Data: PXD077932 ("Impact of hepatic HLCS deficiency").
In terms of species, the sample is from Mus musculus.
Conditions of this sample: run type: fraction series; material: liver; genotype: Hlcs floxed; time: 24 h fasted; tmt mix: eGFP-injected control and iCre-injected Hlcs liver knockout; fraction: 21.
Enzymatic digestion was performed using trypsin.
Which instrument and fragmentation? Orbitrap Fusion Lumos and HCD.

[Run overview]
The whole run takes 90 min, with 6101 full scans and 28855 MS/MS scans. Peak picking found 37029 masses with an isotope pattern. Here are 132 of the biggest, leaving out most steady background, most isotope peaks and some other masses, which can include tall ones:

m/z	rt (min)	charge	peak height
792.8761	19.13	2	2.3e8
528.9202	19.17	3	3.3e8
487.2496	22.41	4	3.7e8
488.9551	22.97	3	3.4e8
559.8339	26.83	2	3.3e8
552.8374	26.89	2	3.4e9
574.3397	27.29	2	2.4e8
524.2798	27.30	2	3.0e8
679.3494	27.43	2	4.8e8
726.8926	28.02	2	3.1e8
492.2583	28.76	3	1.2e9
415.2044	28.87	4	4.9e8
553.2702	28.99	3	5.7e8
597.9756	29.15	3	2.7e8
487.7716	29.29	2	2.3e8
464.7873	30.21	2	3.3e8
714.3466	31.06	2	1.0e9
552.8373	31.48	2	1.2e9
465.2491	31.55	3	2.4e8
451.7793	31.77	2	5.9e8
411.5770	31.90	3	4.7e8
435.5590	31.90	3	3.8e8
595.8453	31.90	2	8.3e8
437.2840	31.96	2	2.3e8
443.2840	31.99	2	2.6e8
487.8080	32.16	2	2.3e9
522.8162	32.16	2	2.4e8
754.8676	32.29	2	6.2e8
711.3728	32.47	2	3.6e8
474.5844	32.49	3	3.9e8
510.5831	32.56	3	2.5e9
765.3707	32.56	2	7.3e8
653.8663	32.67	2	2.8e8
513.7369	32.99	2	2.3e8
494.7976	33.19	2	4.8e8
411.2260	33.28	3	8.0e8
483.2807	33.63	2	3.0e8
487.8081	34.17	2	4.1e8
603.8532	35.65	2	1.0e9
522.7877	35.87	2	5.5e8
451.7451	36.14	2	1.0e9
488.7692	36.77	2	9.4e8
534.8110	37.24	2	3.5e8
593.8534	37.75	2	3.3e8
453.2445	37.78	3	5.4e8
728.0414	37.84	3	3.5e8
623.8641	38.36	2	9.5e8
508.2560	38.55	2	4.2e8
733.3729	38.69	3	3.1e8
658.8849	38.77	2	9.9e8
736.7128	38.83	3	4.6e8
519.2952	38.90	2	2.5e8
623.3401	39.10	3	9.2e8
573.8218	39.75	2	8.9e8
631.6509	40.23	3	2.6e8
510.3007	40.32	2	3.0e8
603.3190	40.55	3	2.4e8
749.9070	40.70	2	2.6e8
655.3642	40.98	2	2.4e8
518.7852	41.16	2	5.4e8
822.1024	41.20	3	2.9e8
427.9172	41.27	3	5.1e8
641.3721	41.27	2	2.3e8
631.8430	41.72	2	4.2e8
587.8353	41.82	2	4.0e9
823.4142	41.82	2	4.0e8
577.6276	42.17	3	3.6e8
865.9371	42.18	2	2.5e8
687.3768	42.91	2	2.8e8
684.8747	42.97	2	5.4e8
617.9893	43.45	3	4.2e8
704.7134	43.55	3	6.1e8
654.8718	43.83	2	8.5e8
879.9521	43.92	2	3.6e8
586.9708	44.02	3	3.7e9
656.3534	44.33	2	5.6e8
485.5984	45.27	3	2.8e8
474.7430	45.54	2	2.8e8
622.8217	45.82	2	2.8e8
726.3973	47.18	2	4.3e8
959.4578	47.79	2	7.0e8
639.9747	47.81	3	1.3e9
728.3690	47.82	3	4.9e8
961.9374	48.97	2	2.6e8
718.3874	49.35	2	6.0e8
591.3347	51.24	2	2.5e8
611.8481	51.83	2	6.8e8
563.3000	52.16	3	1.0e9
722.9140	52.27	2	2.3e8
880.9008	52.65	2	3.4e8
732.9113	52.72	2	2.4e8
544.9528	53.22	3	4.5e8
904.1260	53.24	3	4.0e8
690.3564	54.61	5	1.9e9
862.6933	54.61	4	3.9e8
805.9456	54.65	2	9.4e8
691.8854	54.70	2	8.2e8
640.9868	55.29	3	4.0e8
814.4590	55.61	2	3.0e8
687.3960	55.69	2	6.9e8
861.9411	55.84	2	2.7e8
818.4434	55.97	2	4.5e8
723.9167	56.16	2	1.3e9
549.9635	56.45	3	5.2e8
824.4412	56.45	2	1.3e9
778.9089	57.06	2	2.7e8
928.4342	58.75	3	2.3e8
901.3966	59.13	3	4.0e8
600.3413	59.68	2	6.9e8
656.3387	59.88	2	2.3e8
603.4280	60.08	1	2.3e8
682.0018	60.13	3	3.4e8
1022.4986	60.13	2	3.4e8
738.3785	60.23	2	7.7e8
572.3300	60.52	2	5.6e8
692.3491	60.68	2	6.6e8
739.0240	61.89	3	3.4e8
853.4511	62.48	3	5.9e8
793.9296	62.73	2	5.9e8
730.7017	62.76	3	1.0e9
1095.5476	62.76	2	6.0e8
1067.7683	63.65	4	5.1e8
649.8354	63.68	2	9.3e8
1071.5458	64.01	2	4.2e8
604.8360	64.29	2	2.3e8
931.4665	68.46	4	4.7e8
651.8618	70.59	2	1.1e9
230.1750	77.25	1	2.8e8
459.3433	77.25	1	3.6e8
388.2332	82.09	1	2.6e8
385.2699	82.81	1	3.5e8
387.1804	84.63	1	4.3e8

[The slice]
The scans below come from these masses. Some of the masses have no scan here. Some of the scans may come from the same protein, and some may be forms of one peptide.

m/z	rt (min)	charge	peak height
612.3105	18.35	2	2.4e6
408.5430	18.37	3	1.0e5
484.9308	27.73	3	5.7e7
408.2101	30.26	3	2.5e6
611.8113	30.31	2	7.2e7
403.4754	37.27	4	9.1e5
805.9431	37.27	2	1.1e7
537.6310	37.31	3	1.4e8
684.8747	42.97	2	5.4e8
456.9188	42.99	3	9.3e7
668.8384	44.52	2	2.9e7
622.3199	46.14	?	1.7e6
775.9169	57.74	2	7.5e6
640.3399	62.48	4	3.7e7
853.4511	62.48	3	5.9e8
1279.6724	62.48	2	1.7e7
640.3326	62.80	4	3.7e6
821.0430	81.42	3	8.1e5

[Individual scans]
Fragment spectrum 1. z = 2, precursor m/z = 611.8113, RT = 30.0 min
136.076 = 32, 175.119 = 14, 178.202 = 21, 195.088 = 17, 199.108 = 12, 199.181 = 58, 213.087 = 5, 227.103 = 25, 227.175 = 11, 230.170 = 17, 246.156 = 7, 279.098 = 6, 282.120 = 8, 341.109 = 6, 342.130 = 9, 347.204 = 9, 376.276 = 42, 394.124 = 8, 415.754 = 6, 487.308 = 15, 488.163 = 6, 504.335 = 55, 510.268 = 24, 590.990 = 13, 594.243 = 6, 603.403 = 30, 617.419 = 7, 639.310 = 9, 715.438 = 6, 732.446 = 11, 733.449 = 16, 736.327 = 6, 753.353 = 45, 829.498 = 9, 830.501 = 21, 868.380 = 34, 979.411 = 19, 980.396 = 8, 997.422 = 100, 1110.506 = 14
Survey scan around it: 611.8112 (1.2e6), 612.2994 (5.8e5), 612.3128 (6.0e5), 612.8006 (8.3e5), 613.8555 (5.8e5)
Fragment matches: 376.276 = y1 | 504.335 = y2 | 603.403 = y3 | 732.446 = y4 | 829.498 = y5 | 279.098 = b2 | 394.124 = b3 | 487.308 = y2-NH3 | 342.130 = internal-DPE | 136.076 = immonium Y | 230.170 = intact tag
Peptide: YDDPEVQK(tmt), 99%

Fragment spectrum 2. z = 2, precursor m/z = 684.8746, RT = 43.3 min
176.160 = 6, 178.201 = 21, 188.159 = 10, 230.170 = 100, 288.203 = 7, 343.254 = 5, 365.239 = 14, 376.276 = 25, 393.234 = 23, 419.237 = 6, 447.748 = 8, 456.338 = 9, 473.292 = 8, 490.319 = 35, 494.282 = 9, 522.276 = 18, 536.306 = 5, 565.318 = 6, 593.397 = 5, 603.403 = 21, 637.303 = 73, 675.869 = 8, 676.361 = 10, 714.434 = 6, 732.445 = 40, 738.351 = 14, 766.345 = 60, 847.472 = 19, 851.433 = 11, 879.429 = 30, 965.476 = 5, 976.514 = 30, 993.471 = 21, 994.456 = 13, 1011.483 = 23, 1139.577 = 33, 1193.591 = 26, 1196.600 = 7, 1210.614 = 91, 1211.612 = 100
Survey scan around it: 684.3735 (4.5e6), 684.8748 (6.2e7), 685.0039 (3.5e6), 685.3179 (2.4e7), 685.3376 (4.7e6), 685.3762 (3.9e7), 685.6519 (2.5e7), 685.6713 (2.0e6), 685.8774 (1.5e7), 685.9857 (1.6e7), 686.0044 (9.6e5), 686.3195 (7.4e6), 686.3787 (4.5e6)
Fragment matches: 376.276 = y1 | 490.319 = y2 | 603.403 = y3 | 732.445 = y4 | 847.472 = y5 | 976.514 = y6 | 393.234 = b1 | 522.276 = b2 | 637.303 = b3 | 766.345 = b4 | 879.429 = b5 | 993.471 = b6 | 473.292 = y2-NH3 | 714.434 = y4-H2O | 365.239 = a1 | 494.282 = a2 | 738.351 = a4 | 851.433 = a5 | 965.476 = a6 | 675.869 = precursor-H2O++ | 676.361 = precursor-NH3++ | 230.170 = intact tag
Peptide: (tmt)-YEDEINK(tmt), 99%

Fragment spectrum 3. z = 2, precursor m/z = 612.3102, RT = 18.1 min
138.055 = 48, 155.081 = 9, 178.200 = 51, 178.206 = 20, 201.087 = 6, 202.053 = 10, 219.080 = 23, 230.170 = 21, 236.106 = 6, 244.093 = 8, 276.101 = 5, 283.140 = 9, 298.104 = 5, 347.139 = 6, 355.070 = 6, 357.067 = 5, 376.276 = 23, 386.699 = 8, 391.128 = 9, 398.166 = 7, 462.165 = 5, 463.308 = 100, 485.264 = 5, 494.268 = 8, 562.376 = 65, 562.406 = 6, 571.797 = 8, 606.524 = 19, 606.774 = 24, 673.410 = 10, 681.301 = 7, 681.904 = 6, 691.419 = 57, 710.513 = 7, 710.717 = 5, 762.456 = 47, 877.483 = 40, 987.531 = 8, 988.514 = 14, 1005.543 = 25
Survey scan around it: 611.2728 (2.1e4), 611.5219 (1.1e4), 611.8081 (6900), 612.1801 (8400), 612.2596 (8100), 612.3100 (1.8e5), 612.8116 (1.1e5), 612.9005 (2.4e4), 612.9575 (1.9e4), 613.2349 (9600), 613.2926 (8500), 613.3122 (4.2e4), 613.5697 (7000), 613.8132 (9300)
Fragment matches: 376.276 = y1 | 463.308 = y2 | 562.376 = y3 | 691.419 = y4 | 762.456 = y5 | 877.483 = y6 | 1005.543 = y7 | 219.080 = b2 | 347.139 = b3 | 462.165 = b4 | 673.410 = y4-H2O | 987.531 = y7-H2O | 988.514 = y7-NH3 | 494.268 = y7-H2O++ | 155.081 = b2-CH4SO | 283.140 = b3-CH4SO | 398.166 = b4-CH4SO | 201.087 = internal-AE | 244.093 = internal-QD | 276.101 = internal-M(ox)Q | 391.128 = internal-M(ox)QD | 230.170 = intact tag
Peptide: AM(ox)QDAEVSK(tmt), 99%

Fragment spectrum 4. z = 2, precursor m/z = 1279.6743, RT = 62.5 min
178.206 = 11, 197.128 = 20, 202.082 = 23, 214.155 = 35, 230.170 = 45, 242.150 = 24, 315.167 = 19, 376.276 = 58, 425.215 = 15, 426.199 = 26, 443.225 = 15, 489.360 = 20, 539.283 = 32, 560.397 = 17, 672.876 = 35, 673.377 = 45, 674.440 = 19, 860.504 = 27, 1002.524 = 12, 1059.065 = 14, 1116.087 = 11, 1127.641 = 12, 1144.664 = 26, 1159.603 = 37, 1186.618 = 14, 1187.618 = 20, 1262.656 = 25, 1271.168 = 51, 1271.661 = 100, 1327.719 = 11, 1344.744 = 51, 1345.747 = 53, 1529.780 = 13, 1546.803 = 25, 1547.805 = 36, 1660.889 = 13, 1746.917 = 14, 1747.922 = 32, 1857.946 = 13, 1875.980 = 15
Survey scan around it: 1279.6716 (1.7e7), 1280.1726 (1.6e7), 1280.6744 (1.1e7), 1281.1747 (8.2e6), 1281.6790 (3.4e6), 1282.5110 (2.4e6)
Fragment matches: 376.276 = y1 | 489.360 = y2 | 560.397 = y3 | 674.440 = y4 | 860.504 = y6 | 1144.664 = y8 | 1344.744 = y10 | 672.876 = y10++ | 1546.803 = y12 | 1746.917 = y14 | 242.150 = b2 | 443.225 = b4 | 1127.641 = y8-NH3 | 1327.719 = y10-NH3 | 1529.780 = y12-NH3 | 1857.946 = y15-NH3 | 425.215 = b4-H2O | 426.199 = b4-NH3 | 539.283 = b5-NH3 | 214.155 = a2 | 1271.168 = precursor-NH3++ | 202.082 = internal-SN | 315.167 = internal-ISN | 230.170 = intact tag | 673.377 = y10++ isotope | 1271.661 = precursor-NH3++ isotope | 1345.747 = y10 isotope | 1547.805 = y12 isotope
Peptide: QISNLQQSISDAEQRGENALK(tmt), 99%

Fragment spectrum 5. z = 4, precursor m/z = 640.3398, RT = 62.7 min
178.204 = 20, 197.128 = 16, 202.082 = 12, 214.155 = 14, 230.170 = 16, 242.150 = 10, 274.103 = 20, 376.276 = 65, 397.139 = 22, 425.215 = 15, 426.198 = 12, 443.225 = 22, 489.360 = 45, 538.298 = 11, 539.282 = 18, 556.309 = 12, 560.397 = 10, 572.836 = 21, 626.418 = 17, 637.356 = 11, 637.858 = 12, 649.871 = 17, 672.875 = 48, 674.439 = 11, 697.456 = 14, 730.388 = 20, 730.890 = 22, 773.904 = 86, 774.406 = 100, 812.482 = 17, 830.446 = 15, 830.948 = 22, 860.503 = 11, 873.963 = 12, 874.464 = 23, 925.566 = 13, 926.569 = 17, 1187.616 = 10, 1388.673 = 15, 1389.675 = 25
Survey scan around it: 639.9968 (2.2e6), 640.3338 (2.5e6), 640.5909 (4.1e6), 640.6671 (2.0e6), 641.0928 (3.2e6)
Same neutral mass as scan 4, at another charge and at about the same time. Shared peaks include scan 4's b2, b4, y1, y2, y3, y4, y6 and y10++.
Fragment matches: 376.276 = y1 | 489.360 = y2 | 560.397 = y3 | 674.439 = y4 | 860.503 = y6 | 572.836 = y8++ | 637.356 = y9++ | 672.875 = y10++ | 730.388 = y11++ | 773.904 = y12++ | 830.446 = y13++ | 873.963 = y14++ | 242.150 = b2 | 443.225 = b4 | 556.309 = b5 | 425.215 = b4-H2O | 426.198 = b4-NH3 | 538.298 = b5-H2O | 539.282 = b5-NH3 | 214.155 = a2 | 202.082 = internal-SN | 274.103 = internal-SDA | 230.170 = intact tag | 637.858 = y9++ isotope | 730.890 = y11++ isotope | 774.406 = y12++ isotope | 830.948 = y13++ isotope | 874.464 = y14++ isotope
Peptide: QISNLQQSISDAEQRGENALK(tmt), 99%

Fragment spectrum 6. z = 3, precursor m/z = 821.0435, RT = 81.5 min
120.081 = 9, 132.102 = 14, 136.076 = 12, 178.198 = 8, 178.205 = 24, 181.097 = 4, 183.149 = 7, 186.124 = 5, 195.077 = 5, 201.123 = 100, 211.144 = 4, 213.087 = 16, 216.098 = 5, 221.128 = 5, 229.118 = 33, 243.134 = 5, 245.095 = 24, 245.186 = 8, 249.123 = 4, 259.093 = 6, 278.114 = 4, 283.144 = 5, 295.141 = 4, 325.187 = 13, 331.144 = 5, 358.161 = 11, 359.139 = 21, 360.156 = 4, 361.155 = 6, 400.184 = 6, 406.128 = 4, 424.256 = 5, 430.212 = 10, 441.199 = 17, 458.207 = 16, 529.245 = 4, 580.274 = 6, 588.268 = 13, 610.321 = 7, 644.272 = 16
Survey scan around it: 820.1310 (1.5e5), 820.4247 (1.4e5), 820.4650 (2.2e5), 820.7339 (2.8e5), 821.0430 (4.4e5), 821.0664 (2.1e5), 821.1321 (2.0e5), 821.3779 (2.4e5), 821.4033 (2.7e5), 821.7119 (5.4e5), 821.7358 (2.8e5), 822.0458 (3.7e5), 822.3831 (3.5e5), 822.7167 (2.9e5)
Fragment matches: 132.102 = y1 | 245.186 = y2 | 229.118 = b2 | 358.161 = b3 | 441.199 = b4-H2O | 588.268 = b5-H2O | 201.123 = a2 | 216.098 = internal-NT | 221.128 = internal-TF-CO | 243.134 = internal-IE | 245.095 = internal-M(ox)P | 249.123 = internal-TF | 259.093 = internal-EE | 278.114 = internal-YN | 400.184 = internal-NVAD | 406.128 = internal-EEM(ox) | 120.081 = immonium F | 136.076 = immonium Y
Peptide: DIETFYNTTVEEM(ox)PMNVADLI, 30%; alternatively DIETFYNTTVEEMPM(ox)NVADLI, 25%; alternatively something unlisted, 45%

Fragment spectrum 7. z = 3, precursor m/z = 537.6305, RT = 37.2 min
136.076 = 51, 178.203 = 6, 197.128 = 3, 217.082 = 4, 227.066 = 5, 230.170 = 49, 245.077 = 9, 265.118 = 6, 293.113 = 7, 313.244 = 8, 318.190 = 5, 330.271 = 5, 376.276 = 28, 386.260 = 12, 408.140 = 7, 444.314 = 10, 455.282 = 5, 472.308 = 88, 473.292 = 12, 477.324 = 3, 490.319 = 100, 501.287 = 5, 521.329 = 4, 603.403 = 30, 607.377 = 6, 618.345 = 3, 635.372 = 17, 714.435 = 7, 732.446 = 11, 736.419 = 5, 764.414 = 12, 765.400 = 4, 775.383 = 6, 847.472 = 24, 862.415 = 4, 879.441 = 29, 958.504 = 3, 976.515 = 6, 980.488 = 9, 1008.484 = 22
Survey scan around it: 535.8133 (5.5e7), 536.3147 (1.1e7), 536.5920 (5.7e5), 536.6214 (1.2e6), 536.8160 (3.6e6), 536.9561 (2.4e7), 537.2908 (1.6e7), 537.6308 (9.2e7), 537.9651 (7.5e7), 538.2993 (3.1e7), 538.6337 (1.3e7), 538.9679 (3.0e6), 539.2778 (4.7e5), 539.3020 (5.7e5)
Relative to scan 2, this peptide measures about 242.14 Da heavier. Shared peaks include that scan's y1, y2, y3, y4, y5 and y6. Shifted by that mass: that scan's b1 to 635.372 (b3 here), b2 to 764.414 (b4 here), b3 to 879.441 (b5 here), b4 to 1008.484 (b6 here).
Fragment matches: 376.276 = y1 | 490.319 = y2 | 603.403 = y3 | 732.446 = y4 | 847.472 = y5 | 976.515 = y6 | 472.308 = b2 | 635.372 = b3 | 318.190 = b3++ | 764.414 = b4 | 879.441 = b5 | 1008.484 = b6 | 473.292 = y2-NH3 | 714.435 = y4-H2O | 958.504 = y6-H2O | 455.282 = b2-NH3 | 618.345 = b3-NH3 | 862.415 = b5-NH3 | 444.314 = a2 | 607.377 = a3 | 736.419 = a4 | 980.488 = a6 | 217.082 = internal-ED-CO | 227.066 = internal-ED-H2O | 245.077 = internal-ED | 265.118 = internal-YE-CO | 293.113 = internal-YE | 408.140 = internal-YED | 521.329 = internal-K(tmt)Y | 765.400 = internal-K(tmt)YED | 136.076 = immonium Y | 230.170 = intact tag
Peptide: NK(tmt)YEDEINK(tmt), 99%

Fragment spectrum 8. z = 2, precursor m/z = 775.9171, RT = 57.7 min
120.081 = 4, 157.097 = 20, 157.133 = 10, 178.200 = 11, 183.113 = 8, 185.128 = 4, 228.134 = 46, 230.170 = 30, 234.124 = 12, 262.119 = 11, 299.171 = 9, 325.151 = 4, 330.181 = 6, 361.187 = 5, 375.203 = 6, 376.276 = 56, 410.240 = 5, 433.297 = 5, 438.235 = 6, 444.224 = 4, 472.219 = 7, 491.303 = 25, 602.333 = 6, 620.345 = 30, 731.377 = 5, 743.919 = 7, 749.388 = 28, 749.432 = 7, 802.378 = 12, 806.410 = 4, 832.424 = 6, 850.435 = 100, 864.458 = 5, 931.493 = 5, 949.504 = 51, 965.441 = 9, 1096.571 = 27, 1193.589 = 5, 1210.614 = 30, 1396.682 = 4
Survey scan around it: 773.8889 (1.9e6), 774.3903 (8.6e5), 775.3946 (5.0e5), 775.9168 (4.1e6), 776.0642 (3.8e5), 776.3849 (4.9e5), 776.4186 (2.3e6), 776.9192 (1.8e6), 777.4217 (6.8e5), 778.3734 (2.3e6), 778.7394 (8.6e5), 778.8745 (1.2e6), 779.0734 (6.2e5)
Fragment matches: 376.276 = y1 | 491.303 = y2 | 620.345 = y3 | 749.388 = y4 | 850.435 = y5 | 949.504 = y6 | 1096.571 = y7 | 1210.614 = y8 | 157.097 = b2 | 228.134 = b3 | 602.333 = b6 | 931.493 = b9 | 731.377 = y4-H2O | 832.424 = y5-H2O | 1193.589 = y8-NH3 | 438.235 = b5-NH3 | 157.133 = internal-AI-CO | 185.128 = internal-AI | 234.124 = internal-NF-CO | 262.119 = internal-NF | 299.171 = internal-AIN | 361.187 = internal-NFV | 375.203 = internal-INF | 120.081 = immonium F | 230.170 = intact tag
Peptide: GVAINFVTEEDK(tmt), 99%

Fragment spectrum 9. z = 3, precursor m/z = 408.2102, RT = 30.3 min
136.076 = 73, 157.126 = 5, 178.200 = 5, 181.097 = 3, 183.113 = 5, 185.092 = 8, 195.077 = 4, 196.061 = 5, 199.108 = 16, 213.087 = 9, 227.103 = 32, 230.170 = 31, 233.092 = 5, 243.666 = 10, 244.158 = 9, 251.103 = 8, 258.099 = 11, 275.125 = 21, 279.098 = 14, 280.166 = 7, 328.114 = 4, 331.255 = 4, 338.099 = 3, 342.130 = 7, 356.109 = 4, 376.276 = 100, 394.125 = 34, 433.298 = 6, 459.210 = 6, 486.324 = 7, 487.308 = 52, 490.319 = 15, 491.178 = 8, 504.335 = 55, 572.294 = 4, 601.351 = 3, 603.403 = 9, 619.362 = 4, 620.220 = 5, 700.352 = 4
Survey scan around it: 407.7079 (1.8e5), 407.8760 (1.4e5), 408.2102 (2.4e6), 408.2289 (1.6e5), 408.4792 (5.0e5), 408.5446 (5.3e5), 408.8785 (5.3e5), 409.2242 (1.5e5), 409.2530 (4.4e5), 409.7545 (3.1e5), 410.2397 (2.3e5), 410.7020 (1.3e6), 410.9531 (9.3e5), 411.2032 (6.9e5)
The same neutral mass as scan 1, at another charge and at about the same time. The peaks in common include scan 1's b2, b3, y1, y2 and y3.
Fragment matches: 376.276 = y1 | 504.335 = y2 | 603.403 = y3 | 279.098 = b2 | 394.125 = b3 | 491.178 = b4 | 620.220 = b5 | 486.324 = y2-H2O | 487.308 = y2-NH3 | 244.158 = y2-NH3++ | 251.103 = a2 | 185.092 = internal-DP-CO | 199.108 = internal-PE-CO | 213.087 = internal-DP | 227.103 = internal-PE | 328.114 = internal-DDP | 342.130 = internal-DPE | 136.076 = immonium Y | 230.170 = intact tag
Peptide: YDDPEVQK(tmt), 99%

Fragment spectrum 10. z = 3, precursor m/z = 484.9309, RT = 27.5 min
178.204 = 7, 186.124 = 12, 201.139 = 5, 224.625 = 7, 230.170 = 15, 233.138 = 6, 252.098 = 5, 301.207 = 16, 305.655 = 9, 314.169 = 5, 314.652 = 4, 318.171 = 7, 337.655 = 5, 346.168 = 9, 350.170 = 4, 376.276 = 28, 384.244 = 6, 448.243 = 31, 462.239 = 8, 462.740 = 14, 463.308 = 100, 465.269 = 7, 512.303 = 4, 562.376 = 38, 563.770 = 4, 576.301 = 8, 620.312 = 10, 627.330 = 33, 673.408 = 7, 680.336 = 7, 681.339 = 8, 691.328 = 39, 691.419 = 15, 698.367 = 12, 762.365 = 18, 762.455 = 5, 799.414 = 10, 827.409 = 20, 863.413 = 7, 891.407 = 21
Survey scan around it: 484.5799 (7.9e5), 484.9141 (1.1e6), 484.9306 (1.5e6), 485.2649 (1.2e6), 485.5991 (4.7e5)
Compared with scan 3, this peptide measures about 229.17 Da heavier. Recurring here: that scan's y1, y2, y3, y4 and y5. Moved by the same mass: that scan's b2 to 448.243, b3 to 576.301, b4 to 691.328.
Fragment matches: 376.276 = y1 | 463.308 = y2 | 562.376 = y3 | 691.419 = y4 | 762.455 = y5 | 301.207 = b1 | 448.243 = b2 | 576.301 = b3 | 691.328 = b4 | 762.365 = b5 | 891.407 = b6 | 673.408 = y4-H2O | 384.244 = b2-CH4SO | 512.303 = b3-CH4SO | 627.330 = b4-CH4SO | 698.367 = b5-CH4SO | 827.409 = b6-CH4SO | 863.413 = a6 | 230.170 = intact tag
Peptide: (tmt)-AM(ox)QDAEVSK(tmt), 99%

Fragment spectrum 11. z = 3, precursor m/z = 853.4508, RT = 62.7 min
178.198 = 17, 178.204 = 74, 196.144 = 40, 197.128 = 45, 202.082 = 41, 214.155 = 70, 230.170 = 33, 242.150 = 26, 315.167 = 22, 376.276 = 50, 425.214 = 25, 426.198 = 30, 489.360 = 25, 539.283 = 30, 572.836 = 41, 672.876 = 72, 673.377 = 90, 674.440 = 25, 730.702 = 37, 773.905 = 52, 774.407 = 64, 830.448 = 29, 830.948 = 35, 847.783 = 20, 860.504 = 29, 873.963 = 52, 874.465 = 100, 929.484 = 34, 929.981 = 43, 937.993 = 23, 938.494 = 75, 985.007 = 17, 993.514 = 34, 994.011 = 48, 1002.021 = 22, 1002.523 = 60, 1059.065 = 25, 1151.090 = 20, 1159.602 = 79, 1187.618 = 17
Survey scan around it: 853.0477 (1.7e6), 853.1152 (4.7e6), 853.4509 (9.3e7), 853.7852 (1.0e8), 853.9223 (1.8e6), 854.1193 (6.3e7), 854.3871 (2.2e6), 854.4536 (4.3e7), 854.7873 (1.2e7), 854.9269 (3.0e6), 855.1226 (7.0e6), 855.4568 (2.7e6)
The same neutral mass as scan 5, in a different charge state and at about the same time. Shared peaks include scan 5's y2, y4, y6, y8++, y10++, y12++, y13++ and y14++.
Fragment matches: 376.276 = y1 | 489.360 = y2 | 674.440 = y4 | 860.504 = y6 | 572.836 = y8++ | 672.876 = y10++ | 773.905 = y12++ | 830.448 = y13++ | 873.963 = y14++ | 937.993 = y15++ | 1002.021 = y16++ | 242.150 = b2 | 929.484 = y15-NH3++ | 993.514 = y16-NH3++ | 425.214 = b4-H2O | 426.198 = b4-NH3 | 539.283 = b5-NH3 | 214.155 = a2 | 847.783 = precursor-NH3+++ | 202.082 = internal-SN | 315.167 = internal-ISN | 230.170 = intact tag | 673.377 = y10++ isotope | 774.407 = y12++ isotope | 830.948 = y13++ isotope | 874.465 = y14++ isotope | 929.981 = y15-NH3++ isotope | 994.011 = y16-NH3++ isotope
Peptide: QISNLQQSISDAEQRGENALK(tmt), 99%

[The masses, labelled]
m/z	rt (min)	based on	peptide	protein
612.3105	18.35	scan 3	AM(ox)QDAEVSK(tmt)	Hspa9
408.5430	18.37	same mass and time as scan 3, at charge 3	AM(ox)QDAEVSK(tmt)	Hspa9
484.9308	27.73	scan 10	(tmt)-AM(ox)QDAEVSK(tmt)	Hspa9
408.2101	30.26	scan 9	YDDPEVQK(tmt)	Hspa9
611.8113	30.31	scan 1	YDDPEVQK(tmt)	Hspa9
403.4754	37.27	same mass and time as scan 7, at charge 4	NK(tmt)YEDEINK(tmt)	KRT1 of Homo sapiens (or a close relative), a contaminant
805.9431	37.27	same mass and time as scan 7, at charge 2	NK(tmt)YEDEINK(tmt)	KRT1 of Homo sapiens (or a close relative), a contaminant
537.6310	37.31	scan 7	NK(tmt)YEDEINK(tmt)	KRT1 of Homo sapiens (or a close relative), a contaminant
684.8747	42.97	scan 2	(tmt)-YEDEINK(tmt)	KRT1 of Homo sapiens (or a close relative), a contaminant
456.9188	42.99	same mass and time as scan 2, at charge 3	(tmt)-YEDEINK(tmt)	KRT1 of Homo sapiens (or a close relative), a contaminant
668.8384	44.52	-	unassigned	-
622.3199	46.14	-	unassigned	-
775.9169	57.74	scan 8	GVAINFVTEEDK(tmt)	Eif4a2
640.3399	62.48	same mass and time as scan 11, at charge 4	QISNLQQSISDAEQRGENALK(tmt)	KRT1 of Homo sapiens (or a close relative), a contaminant
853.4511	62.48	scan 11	QISNLQQSISDAEQRGENALK(tmt)	KRT1 of Homo sapiens (or a close relative), a contaminant
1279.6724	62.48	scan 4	QISNLQQSISDAEQRGENALK(tmt)	KRT1 of Homo sapiens (or a close relative), a contaminant
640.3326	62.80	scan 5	QISNLQQSISDAEQRGENALK(tmt)	KRT1 of Homo sapiens (or a close relative), a contaminant
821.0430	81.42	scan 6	DIETFYNTTVEEM(ox)PMNVADLI (only a guess)	Eif4a2, if the peptide is right

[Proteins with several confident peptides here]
- Scans 1, 3, 9 and 10: 2 peptides of Stress-70 protein, mitochondrial (Hspa9, P38647). These scans cover residues 128-135 and 369-377 of its 679 residues.
- Scans 2, 4, 5, 7 and 11: 3 peptides of Keratin, type II cytoskeletal 1 (KRT1, P04264, Homo sapiens), a common contaminant. These scans cover residues 268-276 and 418-438 of its 644 residues. 2 of the peptides could also come from a close relative.